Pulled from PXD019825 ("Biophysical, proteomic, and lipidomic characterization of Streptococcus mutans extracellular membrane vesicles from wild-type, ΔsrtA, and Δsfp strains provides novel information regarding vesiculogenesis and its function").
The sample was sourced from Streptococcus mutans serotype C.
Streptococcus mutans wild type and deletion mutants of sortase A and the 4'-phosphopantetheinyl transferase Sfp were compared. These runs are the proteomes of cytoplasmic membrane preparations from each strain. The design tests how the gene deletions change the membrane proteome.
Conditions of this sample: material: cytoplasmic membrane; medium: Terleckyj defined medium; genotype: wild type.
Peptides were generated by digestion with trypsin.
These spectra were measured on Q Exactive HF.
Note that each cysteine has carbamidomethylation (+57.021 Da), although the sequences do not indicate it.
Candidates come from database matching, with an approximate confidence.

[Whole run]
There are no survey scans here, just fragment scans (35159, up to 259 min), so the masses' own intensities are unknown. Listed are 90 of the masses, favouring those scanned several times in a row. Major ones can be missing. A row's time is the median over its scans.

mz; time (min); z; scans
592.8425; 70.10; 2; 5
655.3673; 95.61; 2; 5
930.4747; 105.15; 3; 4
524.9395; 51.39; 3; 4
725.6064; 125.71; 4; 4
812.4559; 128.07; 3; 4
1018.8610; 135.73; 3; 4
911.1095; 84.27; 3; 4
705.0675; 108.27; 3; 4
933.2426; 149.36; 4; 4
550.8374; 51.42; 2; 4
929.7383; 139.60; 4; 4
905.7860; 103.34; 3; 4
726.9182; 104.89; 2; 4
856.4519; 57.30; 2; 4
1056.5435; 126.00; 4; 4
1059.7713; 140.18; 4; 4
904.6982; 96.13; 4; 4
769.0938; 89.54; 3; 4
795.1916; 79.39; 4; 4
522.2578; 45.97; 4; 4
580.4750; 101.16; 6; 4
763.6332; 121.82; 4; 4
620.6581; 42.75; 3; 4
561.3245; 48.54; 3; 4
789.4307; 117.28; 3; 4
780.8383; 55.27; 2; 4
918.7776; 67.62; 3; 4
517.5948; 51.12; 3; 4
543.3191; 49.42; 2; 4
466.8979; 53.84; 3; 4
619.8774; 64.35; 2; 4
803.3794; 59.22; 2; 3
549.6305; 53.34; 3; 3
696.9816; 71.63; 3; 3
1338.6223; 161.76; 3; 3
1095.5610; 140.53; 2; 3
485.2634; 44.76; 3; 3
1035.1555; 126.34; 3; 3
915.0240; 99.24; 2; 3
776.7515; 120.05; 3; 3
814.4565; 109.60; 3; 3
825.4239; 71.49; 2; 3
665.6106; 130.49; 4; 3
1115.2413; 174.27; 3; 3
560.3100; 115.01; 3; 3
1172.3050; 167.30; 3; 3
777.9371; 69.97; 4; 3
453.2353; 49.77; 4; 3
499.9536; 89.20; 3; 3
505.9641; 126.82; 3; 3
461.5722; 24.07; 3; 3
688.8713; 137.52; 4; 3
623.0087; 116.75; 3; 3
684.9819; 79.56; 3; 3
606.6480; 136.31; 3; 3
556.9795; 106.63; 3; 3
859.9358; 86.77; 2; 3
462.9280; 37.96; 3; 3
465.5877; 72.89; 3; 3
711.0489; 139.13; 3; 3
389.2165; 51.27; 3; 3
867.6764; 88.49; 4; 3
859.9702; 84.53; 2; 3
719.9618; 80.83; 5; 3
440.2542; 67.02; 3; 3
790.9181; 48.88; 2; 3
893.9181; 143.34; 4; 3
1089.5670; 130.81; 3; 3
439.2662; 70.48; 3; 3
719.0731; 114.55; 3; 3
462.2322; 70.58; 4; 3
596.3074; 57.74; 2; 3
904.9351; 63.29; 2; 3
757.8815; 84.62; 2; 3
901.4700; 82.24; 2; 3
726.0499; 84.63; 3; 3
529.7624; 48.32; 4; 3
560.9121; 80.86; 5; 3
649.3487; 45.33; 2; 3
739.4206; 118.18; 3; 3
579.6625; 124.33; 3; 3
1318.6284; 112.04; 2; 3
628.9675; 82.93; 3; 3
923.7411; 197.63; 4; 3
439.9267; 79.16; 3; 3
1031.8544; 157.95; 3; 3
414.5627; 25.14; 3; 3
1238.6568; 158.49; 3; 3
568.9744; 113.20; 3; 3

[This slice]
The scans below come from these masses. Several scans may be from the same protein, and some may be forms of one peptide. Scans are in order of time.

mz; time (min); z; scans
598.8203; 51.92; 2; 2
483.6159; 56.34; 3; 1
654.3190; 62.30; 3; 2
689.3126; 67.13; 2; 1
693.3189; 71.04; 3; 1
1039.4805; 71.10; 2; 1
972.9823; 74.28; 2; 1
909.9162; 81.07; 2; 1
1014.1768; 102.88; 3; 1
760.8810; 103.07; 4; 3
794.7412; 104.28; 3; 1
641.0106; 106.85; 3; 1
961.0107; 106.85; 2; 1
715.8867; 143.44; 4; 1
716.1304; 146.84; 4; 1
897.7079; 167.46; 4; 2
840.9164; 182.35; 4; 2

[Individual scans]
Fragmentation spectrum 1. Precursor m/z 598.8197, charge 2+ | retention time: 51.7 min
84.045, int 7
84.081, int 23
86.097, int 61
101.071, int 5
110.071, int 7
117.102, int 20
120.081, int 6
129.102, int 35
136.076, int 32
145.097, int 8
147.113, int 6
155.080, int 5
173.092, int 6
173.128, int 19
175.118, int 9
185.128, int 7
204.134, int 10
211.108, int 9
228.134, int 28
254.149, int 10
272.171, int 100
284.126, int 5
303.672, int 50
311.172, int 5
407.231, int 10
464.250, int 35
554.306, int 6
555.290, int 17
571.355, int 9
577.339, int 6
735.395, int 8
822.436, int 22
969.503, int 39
Top candidate: VQFSSAIGPYK (prob. 99%)
From: Glutamate dehydrogenase (gdhA, A0AAX1K488)
Matched peaks: 147.11 = y1 | 407.23 = y3 | 464.25 = y4 | 577.34 = y5 | 822.44 = y8 | 969.50 = y9 | 228.13 = b2 | 129.10 = y1-H2O | 211.11 = b2-NH3 | 155.08 = internal-GP | 185.13 = internal-AI | 84.05 = imm. Q-NH3 | 84.08 = imm. K-NH3 | 86.10 = imm. L/I | 101.07 = imm. Q | 120.08 = imm. F | 136.08 = imm. Y

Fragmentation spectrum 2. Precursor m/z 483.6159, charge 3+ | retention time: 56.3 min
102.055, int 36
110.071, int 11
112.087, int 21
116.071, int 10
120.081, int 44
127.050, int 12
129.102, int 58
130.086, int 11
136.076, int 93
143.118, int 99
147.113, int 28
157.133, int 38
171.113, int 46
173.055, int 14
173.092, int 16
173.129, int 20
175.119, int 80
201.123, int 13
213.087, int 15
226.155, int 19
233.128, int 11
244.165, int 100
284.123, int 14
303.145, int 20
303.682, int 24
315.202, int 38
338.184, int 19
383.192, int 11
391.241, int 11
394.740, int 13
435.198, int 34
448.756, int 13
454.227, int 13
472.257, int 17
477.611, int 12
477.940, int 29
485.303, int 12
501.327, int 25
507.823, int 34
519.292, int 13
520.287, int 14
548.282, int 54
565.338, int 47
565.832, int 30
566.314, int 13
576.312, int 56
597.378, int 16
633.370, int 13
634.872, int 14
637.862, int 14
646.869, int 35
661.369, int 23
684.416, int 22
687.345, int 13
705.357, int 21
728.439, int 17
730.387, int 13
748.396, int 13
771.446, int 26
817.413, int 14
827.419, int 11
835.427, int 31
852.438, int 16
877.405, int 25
Top candidate: YRDLISSLGLRR (prob. 99%)
From: Small ribosomal subunit protein uS15 (rpsO, Q8DWB3)
Matched peaks: 175.12 = y1 | 501.33 = y4 | 394.74 = y7++ | 507.82 = y9++ | 565.34 = y10++ | 435.20 = b3 | 548.28 = b4 | 661.37 = b5 | 748.40 = b6 | 835.43 = b7 | 637.86 = b11++ | 597.38 = y5-NH3 | 684.42 = y6-NH3 | 771.45 = y7-NH3 | 634.87 = y11-NH3++ | 303.15 = b2-NH3 | 730.39 = b6-H2O | 817.41 = b7-H2O | 520.29 = a4 | 633.37 = a5 | 477.61 = p-H2O+++ | 477.94 = p-NH3+++ | 112.09 = imm. R-NH3 | 136.08 = imm. Y
Likely co-fragmented peptide: GLETAVGDEGGFAPK, charge 3, m/z 483.24; its peaks: 147.11 = y1 | 171.11 = b2 | 244.17 = y2 | 315.20 = y3 | 519.29 = y5 | 576.31 = y6 | 705.36 = y7 | 877.41 = y9

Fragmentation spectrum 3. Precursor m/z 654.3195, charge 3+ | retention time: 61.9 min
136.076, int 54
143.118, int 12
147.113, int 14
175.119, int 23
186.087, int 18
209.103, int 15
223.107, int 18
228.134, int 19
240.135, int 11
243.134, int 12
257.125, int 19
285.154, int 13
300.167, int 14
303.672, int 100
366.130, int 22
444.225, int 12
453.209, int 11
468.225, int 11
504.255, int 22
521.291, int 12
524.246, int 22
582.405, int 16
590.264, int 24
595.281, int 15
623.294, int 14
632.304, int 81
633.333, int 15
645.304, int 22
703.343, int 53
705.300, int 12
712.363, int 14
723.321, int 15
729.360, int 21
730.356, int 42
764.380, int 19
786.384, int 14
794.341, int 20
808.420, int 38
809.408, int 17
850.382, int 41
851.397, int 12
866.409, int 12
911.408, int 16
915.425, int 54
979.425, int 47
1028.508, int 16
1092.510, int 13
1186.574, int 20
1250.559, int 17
Top candidate: AANAGGVAVSALEM(+15.99)AQNSQR (prob. 90%)
From: Glutamate dehydrogenase (gdhA, A0AAX1K488)
Matched peaks: 175.12 = y1 | 504.26 = y4 | 632.30 = y5 | 703.34 = y6 | 850.38 = y7 | 979.43 = y8 | 1092.51 = y9 | 257.13 = b3 | 786.38 = y7-CH4SO | 915.43 = y8-CH4SO | 1028.51 = y9-CH4SO | 1186.57 = y11-CH4SO | 524.25 = b7-NH3 | 595.28 = b8-NH3 | 186.09 = internal-AGG | 228.13 = internal-GVA | 285.15 = internal-AGGV

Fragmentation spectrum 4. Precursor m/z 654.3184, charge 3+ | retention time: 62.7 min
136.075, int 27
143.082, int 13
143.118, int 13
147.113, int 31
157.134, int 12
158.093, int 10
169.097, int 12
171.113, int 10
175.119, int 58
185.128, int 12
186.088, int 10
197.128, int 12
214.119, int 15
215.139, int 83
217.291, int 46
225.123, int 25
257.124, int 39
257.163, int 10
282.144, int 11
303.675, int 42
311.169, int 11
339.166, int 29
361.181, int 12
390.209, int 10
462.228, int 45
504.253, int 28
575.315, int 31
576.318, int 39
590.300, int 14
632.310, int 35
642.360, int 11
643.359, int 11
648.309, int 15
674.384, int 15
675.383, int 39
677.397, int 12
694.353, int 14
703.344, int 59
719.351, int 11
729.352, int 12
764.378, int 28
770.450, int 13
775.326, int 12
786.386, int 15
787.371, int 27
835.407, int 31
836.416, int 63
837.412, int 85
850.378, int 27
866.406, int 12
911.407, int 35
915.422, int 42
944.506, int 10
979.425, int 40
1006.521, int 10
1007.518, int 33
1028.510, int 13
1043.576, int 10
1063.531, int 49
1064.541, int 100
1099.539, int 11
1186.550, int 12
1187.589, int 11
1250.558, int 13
The same precursor as scan 3. Recurring here: scan 3's b3, y1, y4, y5, y6, y7 and y8.
Top candidate: AANAGGVAVSALEM(+15.99)AQNSQR (prob. 90%)
From: Glutamate dehydrogenase (gdhA, A0AAX1K488)
Matched peaks: 175.12 = y1 | 390.21 = y3 | 504.25 = y4 | 632.31 = y5 | 703.34 = y6 | 850.38 = y7 | 979.43 = y8 | 1250.56 = y11 | 143.08 = b2 | 257.12 = b3 | 158.09 = y1-NH3 | 786.39 = y7-CH4SO | 915.42 = y8-CH4SO | 1028.51 = y9-CH4SO | 694.35 = b9-NH3 | 648.31 = p-H2O+++ | 186.09 = internal-AGG | 214.12 = internal-GGV

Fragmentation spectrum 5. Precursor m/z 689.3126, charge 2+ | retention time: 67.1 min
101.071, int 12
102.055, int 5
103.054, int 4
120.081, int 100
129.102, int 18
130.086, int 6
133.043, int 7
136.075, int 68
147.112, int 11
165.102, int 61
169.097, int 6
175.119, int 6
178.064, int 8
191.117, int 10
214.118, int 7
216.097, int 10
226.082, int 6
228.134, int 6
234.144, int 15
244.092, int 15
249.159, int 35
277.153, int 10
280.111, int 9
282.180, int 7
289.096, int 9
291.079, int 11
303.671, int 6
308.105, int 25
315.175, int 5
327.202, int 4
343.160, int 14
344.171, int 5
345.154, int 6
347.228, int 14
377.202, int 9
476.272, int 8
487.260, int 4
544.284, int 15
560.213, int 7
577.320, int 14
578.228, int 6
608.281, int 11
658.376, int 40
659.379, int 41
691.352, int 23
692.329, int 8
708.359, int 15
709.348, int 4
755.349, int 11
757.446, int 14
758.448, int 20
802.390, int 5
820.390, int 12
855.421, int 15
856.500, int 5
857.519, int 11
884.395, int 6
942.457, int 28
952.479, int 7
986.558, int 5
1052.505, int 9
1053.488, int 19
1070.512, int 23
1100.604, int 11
Top candidate: FCQSFMTELSK (prob. 99%)
From: Glutamate dehydrogenase (gdhA, A0AAX1K488)
Matched peaks: 147.11 = y1 | 234.14 = y2 | 347.23 = y3 | 476.27 = y4 | 577.32 = y5 | 708.36 = y6 | 855.42 = y7 | 942.46 = y8 | 1070.51 = y9 | 308.11 = b2 | 129.10 = y1-H2O | 130.09 = y1-NH3 | 1052.51 = y9-H2O | 1053.49 = y9-NH3 | 280.11 = a2 | 101.07 = imm. Q | 102.06 = imm. E | 120.08 = imm. F | 133.04 = imm. C(cam)

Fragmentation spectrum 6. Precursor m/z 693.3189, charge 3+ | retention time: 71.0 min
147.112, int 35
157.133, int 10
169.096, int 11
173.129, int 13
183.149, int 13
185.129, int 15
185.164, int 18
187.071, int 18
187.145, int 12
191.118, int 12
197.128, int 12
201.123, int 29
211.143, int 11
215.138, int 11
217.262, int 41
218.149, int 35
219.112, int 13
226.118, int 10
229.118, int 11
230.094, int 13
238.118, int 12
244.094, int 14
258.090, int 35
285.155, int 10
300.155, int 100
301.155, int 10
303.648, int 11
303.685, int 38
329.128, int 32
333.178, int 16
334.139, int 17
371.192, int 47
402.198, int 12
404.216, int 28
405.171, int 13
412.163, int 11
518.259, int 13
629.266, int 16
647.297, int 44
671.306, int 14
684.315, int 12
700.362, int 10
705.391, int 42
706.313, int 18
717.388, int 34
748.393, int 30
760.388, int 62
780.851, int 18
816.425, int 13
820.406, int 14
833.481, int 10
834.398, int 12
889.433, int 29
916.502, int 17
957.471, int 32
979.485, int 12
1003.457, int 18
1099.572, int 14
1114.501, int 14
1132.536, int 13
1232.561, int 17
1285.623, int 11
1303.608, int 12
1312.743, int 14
Top candidate: ADLAFPCATQNELNEADAK (prob. 99%)
From: Glutamate dehydrogenase (gdhA, A0AAX1K488)
Matched peaks: 147.11 = y1 | 218.15 = y2 | 333.18 = y3 | 404.22 = y4 | 647.30 = y6 | 760.39 = y7 | 889.43 = y8 | 1003.46 = y9 | 1232.56 = y11 | 1303.61 = y12 | 780.85 = y14++ | 187.07 = b2 | 300.16 = b3 | 371.19 = b4 | 518.26 = b5 | 201.12 = y2-NH3 | 1114.50 = y10-NH3 | 157.13 = internal-LA-CO | 185.13 = internal-LA | 191.12 = internal-AF-CO | 219.11 = internal-AF | 229.12 = internal-DL | 230.09 = internal-PC-CO | 244.09 = internal-NE | 258.09 = internal-PC | 329.13 = internal-PCA

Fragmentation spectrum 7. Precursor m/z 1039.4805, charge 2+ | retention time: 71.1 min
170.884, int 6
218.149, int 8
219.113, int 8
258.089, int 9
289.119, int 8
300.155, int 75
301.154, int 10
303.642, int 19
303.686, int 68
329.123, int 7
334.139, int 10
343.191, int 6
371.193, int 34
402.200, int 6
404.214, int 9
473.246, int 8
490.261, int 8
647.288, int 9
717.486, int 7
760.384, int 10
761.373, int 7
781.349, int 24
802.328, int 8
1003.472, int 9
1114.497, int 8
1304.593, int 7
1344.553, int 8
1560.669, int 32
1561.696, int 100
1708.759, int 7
The same neutral mass as scan 6, at another charge and at about the same time. Shared peaks include scan 6's b3, b4, y2, y4, y6, y7 and y9.
Top candidate: ADLAFPCATQNELNEADAK (prob. 90%)
From: Glutamate dehydrogenase (gdhA, A0AAX1K488)
Matched peaks: 218.15 = y2 | 404.21 = y4 | 647.29 = y6 | 760.38 = y7 | 1003.47 = y9 | 300.16 = b3 | 371.19 = b4 | 1114.50 = y10-NH3

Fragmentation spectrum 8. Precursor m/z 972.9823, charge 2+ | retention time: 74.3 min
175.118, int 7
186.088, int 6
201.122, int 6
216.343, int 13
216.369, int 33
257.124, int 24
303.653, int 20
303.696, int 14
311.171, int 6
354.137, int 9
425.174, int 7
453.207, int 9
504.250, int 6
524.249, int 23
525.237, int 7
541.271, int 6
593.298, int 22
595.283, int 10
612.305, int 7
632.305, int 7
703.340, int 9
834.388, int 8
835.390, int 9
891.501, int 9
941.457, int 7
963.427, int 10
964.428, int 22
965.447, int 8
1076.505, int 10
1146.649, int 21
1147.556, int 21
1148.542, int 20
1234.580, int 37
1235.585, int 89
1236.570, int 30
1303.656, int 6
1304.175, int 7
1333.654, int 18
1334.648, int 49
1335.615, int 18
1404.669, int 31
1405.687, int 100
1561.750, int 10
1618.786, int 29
Relative to scan 4, the neutral mass is about 15.98 Da lighter. Shared peaks include scan 4's b3, y1, y4, y5 and y6. Moved by the same mass: scan 4's y7 to 834.39, y8 to 963.43, y11 to 1234.58.
Top candidate: AANAGGVAVSALEMAQNSQR (prob. 99%)
From: Glutamate dehydrogenase (gdhA, A0AAX1K488)
Matched peaks: 175.12 = y1 | 504.25 = y4 | 632.31 = y5 | 703.34 = y6 | 834.39 = y7 | 963.43 = y8 | 1076.51 = y9 | 1147.56 = y10 | 1234.58 = y11 | 1333.65 = y12 | 1404.67 = y13 | 257.12 = b3 | 541.27 = b7 | 612.31 = b8 | 425.17 = b6-NH3 | 524.25 = b7-NH3 | 595.28 = b8-NH3 | 186.09 = internal-AGG

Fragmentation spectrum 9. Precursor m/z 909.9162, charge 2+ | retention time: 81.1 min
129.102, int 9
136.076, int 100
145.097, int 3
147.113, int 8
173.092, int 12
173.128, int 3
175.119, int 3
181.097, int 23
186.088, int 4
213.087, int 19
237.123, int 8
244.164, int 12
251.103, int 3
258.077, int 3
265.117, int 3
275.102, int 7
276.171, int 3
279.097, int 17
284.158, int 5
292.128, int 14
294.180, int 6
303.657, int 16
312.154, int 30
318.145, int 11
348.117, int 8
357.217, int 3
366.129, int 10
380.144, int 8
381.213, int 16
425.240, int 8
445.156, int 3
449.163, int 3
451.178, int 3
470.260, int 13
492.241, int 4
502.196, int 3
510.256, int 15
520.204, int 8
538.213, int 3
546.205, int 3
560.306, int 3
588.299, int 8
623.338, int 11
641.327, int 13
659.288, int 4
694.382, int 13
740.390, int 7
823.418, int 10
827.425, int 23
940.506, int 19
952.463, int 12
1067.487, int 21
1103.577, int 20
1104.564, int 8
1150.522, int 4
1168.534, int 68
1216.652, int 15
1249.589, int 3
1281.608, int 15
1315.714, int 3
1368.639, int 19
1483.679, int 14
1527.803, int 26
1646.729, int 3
Top candidate: ATYDSITDEEALESFK (prob. 99%)
From: Tryptophan synthase beta chain (trpB, Q8DVF3)
Matched peaks: 147.11 = y1 | 294.18 = y2 | 381.21 = y3 | 510.26 = y4 | 623.34 = y5 | 694.38 = y6 | 823.42 = y7 | 952.46 = y8 | 1067.49 = y9 | 1168.53 = y10 | 1281.61 = y11 | 1368.64 = y12 | 1483.68 = y13 | 1646.73 = y14 | 173.09 = b2 | 451.18 = b4 | 538.21 = b5 | 129.10 = y1-H2O | 276.17 = y2-H2O | 492.24 = y4-H2O | 1150.52 = y10-H2O | 318.15 = b3-H2O | 520.20 = b5-H2O | 145.10 = a2 | 237.12 = internal-TY-CO | 251.10 = internal-YD-CO | 265.12 = internal-TY | 279.10 = internal-YD | 348.12 = internal-YDS-H2O | 366.13 = internal-YDS | 380.14 = internal-TYD | 445.16 = internal-DEEA | 136.08 = imm. Y
Likely co-fragmented peptide: YQPDVLYLSVGNPEPK, charge 2, m/z 909.97; its peaks: 244.16 = y2 | 292.13 = b2 | 470.26 = y4 | 641.33 = y6 | 740.39 = y7 | 827.43 = y8 | 940.51 = y9 | 1103.58 = y10 | 1216.65 = y11 | 1315.71 = y12 | 1527.80 = y14

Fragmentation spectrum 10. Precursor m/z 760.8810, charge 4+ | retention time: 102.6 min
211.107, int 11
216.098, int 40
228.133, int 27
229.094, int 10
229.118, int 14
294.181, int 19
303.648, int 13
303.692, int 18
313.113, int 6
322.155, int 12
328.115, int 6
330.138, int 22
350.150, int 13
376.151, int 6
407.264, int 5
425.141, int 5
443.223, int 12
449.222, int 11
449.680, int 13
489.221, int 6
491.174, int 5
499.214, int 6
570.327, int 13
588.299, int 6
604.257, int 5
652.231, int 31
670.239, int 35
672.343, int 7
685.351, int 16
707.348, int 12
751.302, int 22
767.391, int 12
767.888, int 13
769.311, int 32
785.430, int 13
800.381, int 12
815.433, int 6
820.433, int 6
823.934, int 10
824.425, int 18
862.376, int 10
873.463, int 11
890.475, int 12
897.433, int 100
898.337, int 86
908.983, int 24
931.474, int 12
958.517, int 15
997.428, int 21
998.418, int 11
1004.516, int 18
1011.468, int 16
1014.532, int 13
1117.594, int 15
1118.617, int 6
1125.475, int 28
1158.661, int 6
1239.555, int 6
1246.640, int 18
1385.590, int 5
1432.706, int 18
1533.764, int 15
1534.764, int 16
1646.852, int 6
Top candidate: HDGDTGSVEVQVAVLTWEINHLNEHIK (prob. 99%)
From: Small ribosomal subunit protein uS15 (rpsO, Q8DWB3)
Matched peaks: 890.48 = y7 | 1004.52 = y8 | 1117.59 = y9 | 1246.64 = y10 | 1432.71 = y11 | 1533.76 = y12 | 767.39 = y12++ | 1646.85 = y13 | 823.93 = y13++ | 873.46 = y14++ | 908.98 = y15++ | 958.52 = y16++ | 425.14 = b4 | 670.24 = b7 | 769.31 = b8 | 898.34 = b9 | 449.68 = b9++ | 997.43 = b10 | 499.21 = b10++ | 1125.48 = b11 | 815.43 = y13-NH3++ | 652.23 = b7-H2O | 751.30 = b8-H2O | 376.15 = b8-H2O++ | 604.26 = b12-NH3++ | 211.11 = internal-VE-H2O | 228.13 = internal-VQ | 229.12 = internal-VE | 767.89 = y12++ 13C | 1534.76 = y12 13C
Likely co-fragmented peptide: TNNLSYWYNNNPDDYLFK, charge 3, m/z 761.01; its peaks: 216.10 = b2 | 294.18 = y2 | 330.14 = b3 | 407.26 = y3 | 443.22 = b4 | 570.33 = y4 | 685.35 = y5 | 800.38 = y6 | 897.43 = y7 | 1011.47 = y8 | 1239.56 = y10

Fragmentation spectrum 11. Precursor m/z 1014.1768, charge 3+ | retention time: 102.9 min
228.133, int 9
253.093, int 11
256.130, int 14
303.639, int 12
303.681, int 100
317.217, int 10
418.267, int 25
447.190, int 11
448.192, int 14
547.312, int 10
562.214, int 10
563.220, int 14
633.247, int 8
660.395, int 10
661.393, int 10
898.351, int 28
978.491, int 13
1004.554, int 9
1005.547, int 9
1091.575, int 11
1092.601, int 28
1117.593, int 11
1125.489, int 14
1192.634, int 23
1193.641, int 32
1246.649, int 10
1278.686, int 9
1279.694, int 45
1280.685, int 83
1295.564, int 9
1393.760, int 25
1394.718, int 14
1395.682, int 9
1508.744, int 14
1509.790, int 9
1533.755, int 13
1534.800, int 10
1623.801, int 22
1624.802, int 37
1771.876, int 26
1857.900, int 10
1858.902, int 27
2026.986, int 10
Same neutral mass as scan 10, in a different charge state and at about the same time. The peaks in common include scan 10's b9, b11, y9, y10 and y12.
Top candidate: HDGDTGSVEVQVAVLTWEINHLNEHIK (prob. 90%)
From: Small ribosomal subunit protein uS15 (rpsO, Q8DWB3)
Matched peaks: 1117.59 = y9 | 1246.65 = y10 | 1533.76 = y12 | 1394.72 = y25++ | 253.09 = b2 | 898.35 = b9 | 1125.49 = b11 | 1295.56 = b13

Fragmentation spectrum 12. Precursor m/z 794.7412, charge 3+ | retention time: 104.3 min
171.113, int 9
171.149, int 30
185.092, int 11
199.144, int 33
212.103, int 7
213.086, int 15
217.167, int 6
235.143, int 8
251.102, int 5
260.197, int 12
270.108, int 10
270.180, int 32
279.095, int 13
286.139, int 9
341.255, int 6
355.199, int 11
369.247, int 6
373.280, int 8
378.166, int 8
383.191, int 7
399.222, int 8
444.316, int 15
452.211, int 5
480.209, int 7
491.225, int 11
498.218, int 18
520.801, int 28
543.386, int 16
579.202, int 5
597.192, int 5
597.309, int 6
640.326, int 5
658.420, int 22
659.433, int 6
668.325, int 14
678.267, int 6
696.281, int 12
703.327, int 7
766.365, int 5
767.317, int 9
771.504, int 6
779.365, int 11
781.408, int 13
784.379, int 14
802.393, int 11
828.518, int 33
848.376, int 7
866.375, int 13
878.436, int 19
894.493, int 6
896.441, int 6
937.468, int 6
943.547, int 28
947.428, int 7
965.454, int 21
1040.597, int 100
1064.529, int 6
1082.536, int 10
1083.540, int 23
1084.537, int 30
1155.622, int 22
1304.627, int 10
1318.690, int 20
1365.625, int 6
Top candidate: VVAVSDSSGYVYDPDGIDVALLK (prob. 99%)
From: Glutamate dehydrogenase (gdhA, A0AAX1K488)
Matched peaks: 260.20 = y2 | 373.28 = y3 | 444.32 = y4 | 543.39 = y5 | 658.42 = y6 | 771.50 = y7 | 828.52 = y8 | 943.55 = y9 | 1040.60 = y10 | 520.80 = y10++ | 1155.62 = y11 | 1318.69 = y12 | 199.14 = b2 | 270.18 = b3 | 369.25 = b4 | 802.39 = b9 | 965.45 = b10 | 1064.53 = b11 | 1083.54 = y21-H2O++ | 640.33 = b7-H2O | 784.38 = b9-H2O | 171.15 = a2 | 341.26 = a4 | 171.11 = internal-VA | 185.09 = internal-DP-CO | 213.09 = internal-DP | 251.10 = internal-YD-CO | 270.11 = internal-PDG | 279.10 = internal-YD | 286.14 = internal-DGI | 378.17 = internal-VYD | 383.19 = internal-PDGI | 399.22 = internal-IDVA | 498.22 = internal-PDGID

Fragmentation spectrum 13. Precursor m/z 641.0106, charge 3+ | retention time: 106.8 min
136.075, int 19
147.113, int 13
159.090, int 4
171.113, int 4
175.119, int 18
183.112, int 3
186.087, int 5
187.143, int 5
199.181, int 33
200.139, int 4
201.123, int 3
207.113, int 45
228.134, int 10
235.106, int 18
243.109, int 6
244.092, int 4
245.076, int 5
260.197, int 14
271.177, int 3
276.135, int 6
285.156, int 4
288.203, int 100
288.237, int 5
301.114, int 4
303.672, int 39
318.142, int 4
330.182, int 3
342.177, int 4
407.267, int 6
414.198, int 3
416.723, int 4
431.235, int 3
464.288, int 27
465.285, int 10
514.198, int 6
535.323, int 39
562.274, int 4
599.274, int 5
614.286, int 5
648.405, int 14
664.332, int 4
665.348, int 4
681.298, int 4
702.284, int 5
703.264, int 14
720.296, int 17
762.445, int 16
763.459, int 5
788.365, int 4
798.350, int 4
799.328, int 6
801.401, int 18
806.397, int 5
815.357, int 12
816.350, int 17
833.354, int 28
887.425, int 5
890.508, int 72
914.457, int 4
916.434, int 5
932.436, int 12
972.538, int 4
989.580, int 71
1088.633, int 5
Top candidate: SFGQEGNLVVGANIAGFLK (prob. 99%)
From: Glutamate dehydrogenase (gdhA, A0AAX1K488)
Matched peaks: 147.11 = y1 | 260.20 = y2 | 407.27 = y3 | 464.29 = y4 | 535.32 = y5 | 648.41 = y6 | 762.45 = y7 | 890.51 = y9 | 989.58 = y10 | 1088.63 = y11 | 235.11 = b2 | 720.30 = b7 | 932.44 = b9 | 972.54 = y10-NH3 | 702.28 = b7-H2O | 703.26 = b7-NH3 | 815.36 = b8-H2O | 816.35 = b8-NH3 | 207.11 = a2 | 186.09 = internal-GQ | 200.14 = internal-NL-CO | 228.13 = internal-NL | 243.11 = internal-GAN | 276.14 = internal-AGF | 285.16 = internal-GNL | 301.11 = internal-EGN | 342.18 = internal-VGAN | 414.20 = internal-EGNL

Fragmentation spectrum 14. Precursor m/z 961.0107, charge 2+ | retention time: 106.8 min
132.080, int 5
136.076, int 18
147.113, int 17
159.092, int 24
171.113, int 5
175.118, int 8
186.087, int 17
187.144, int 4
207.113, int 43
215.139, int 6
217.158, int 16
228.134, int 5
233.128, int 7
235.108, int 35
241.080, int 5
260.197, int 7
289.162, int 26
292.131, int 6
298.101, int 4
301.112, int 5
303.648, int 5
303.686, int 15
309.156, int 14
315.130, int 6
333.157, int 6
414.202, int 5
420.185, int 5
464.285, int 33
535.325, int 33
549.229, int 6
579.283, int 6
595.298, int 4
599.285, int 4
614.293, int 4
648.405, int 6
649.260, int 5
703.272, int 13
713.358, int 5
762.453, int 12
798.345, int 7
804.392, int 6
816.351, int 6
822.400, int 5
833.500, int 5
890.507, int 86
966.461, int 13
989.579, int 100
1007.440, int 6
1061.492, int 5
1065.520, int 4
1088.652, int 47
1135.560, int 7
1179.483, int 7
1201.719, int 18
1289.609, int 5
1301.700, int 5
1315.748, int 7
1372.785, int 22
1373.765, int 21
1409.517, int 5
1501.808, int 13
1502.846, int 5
Same neutral mass as scan 13, in a different charge state and at about the same time. Recurring here: that scan's y2, y4, y5, y6, y7, y9, y10 and y11.
Top candidate: SFGQEGNLVVGANIAGFLK (prob. 99%)
From: Glutamate dehydrogenase (gdhA, A0AAX1K488)
Matched peaks: 147.11 = y1 | 260.20 = y2 | 464.29 = y4 | 535.33 = y5 | 648.41 = y6 | 762.45 = y7 | 833.50 = y8 | 890.51 = y9 | 989.58 = y10 | 1088.65 = y11 | 1201.72 = y12 | 1315.75 = y13 | 1372.79 = y14 | 1501.81 = y15 | 235.11 = b2 | 292.13 = b3 | 420.19 = b4 | 549.23 = b5 | 703.27 = b7-NH3 | 816.35 = b8-NH3 | 207.11 = a2 | 186.09 = internal-GQ | 228.13 = internal-NL | 301.11 = internal-EGN | 315.13 = internal-GQE | 333.16 = internal-FGQ

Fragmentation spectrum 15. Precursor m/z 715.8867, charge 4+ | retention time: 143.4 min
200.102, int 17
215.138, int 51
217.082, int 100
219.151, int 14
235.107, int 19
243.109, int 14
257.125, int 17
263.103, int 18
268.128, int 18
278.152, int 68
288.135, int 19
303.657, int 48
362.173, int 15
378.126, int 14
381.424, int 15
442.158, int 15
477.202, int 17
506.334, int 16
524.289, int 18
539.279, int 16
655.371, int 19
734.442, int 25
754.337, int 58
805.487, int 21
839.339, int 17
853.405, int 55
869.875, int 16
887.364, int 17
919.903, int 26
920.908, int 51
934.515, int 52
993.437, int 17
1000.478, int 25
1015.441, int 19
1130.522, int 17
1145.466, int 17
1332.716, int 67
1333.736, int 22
Top candidate: TLVANGVIAVSEGANMPSTLEAIDVFLK with an M+1 precursor (prob. 85%)
From: Glutamate dehydrogenase (gdhA, A0AAX1K488)
Matched peaks: 506.33 = y4 | 734.44 = y6 | 805.49 = y7 | 934.52 = y8 | 1332.72 = y12 | 215.14 = b2 | 655.37 = b7 | 539.28 = b6-NH3 | 243.11 = internal-ANG | 362.17 = internal-DVF

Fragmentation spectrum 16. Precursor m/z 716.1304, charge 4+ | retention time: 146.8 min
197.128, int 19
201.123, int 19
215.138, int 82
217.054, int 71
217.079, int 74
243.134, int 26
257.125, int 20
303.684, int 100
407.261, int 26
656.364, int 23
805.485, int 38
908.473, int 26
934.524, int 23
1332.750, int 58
Top candidate: TLVAN(+0.98)GVIAVSEGANMPSTLEAIDVFLK with an M+1 precursor (prob. 60%)
From: Glutamate dehydrogenase (gdhA, A0AAX1K488), if the peptide is right
Matched peaks: 407.26 = y3 | 805.49 = y7 | 934.52 = y8 | 1332.75 = y12 | 215.14 = b2 | 656.36 = b7 | 197.13 = b2-H2O | 243.13 = internal-LE

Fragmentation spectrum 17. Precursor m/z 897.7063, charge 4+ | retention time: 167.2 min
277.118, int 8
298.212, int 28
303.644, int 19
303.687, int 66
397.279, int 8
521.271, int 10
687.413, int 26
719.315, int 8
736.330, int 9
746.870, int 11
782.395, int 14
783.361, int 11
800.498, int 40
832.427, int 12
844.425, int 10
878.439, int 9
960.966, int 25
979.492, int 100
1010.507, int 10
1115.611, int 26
Top candidate: VKAQNAHEPEFLQAVEEVFESLIPVFDNYPK (prob. 90%)
From: Glutamate dehydrogenase (gdhA, A0AAX1K488)
Matched peaks: 521.27 = y4 | 783.36 = y6 | 979.49 = y8 | 878.44 = b8 | 746.87 = b13++ | 782.40 = b14++ | 960.97 = b17++ | 1010.51 = b18++ | 277.12 = internal-EF | 736.33 = internal-PVFDNY

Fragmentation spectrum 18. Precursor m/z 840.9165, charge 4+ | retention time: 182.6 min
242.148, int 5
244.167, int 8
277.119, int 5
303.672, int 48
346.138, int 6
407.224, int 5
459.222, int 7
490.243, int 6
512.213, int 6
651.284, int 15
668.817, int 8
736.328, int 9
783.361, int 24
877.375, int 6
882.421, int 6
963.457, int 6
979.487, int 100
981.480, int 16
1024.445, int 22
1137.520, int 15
Against scan 17, the neutral mass is about 227.16 Da lighter. The peaks in common include scan 17's y6 and y8. Shifted by that mass, divided by the ion's charge: scan 17's b8 to 651.28 (b6 here), b14++ to 668.82 (b12++ here).
Top candidate: AQNAHEPEFLQAVEEVFESLIPVFDNYPK (prob. 90%)
From: Glutamate dehydrogenase (gdhA, A0AAX1K488)
Matched peaks: 244.17 = y2 | 407.22 = y3 | 783.36 = y6 | 882.42 = y7 | 979.49 = y8 | 490.24 = y8++ | 963.46 = y16++ | 651.28 = b6 | 877.38 = b8 | 1024.45 = b9 | 1137.52 = b10 | 668.82 = b12++ | 242.15 = internal-LQ | 277.12 = internal-EF | 459.22 = internal-PVFD | 736.33 = internal-PVFDNY

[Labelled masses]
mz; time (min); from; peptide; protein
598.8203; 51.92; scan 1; VQFSSAIGPYK; gdhA
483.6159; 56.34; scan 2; YRDLISSLGLRR; rpsO
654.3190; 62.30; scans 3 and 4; AANAGGVAVSALEM(+15.99)AQNSQR; gdhA
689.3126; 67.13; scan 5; FCQSFMTELSK; gdhA
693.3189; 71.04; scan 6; ADLAFPCATQNELNEADAK; gdhA
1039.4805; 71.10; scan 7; ADLAFPCATQNELNEADAK; gdhA
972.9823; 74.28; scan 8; AANAGGVAVSALEMAQNSQR; gdhA
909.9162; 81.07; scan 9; ATYDSITDEEALESFK; trpB
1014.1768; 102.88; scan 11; HDGDTGSVEVQVAVLTWEINHLNEHIK; rpsO
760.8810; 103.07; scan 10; HDGDTGSVEVQVAVLTWEINHLNEHIK; rpsO
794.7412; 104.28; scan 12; VVAVSDSSGYVYDPDGIDVALLK; gdhA
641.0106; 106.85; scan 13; SFGQEGNLVVGANIAGFLK; gdhA
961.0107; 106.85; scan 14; SFGQEGNLVVGANIAGFLK; gdhA
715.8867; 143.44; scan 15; TLVANGVIAVSEGANMPSTLEAIDVFLK with an M+1 precursor; gdhA
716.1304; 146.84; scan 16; TLVAN(+0.98)GVIAVSEGANMPSTLEAIDVFLK with an M+1 precursor (uncertain); gdhA, if the peptide is right
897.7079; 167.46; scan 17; VKAQNAHEPEFLQAVEEVFESLIPVFDNYPK; gdhA
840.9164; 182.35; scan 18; AQNAHEPEFLQAVEEVFESLIPVFDNYPK; gdhA

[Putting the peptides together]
- Scans 1, 3, 4, 5, 6, 7, 8, 12, 13, 14, 15, 17 and 18: 9 peptides of Glutamate dehydrogenase (gdhA, A0AAX1K488). These scans cover residues 15-45, 83-93, 147-157, 259-281, 316-362, 372-391 and 420-438 of its 449 residues. Scan 16 may belong here too.
- Scans 2, 10 and 11: 2 peptides of Small ribosomal subunit protein uS15 (rpsO, Q8DWB3). These scans cover residues 18-44 and 78-89 of its 89 residues.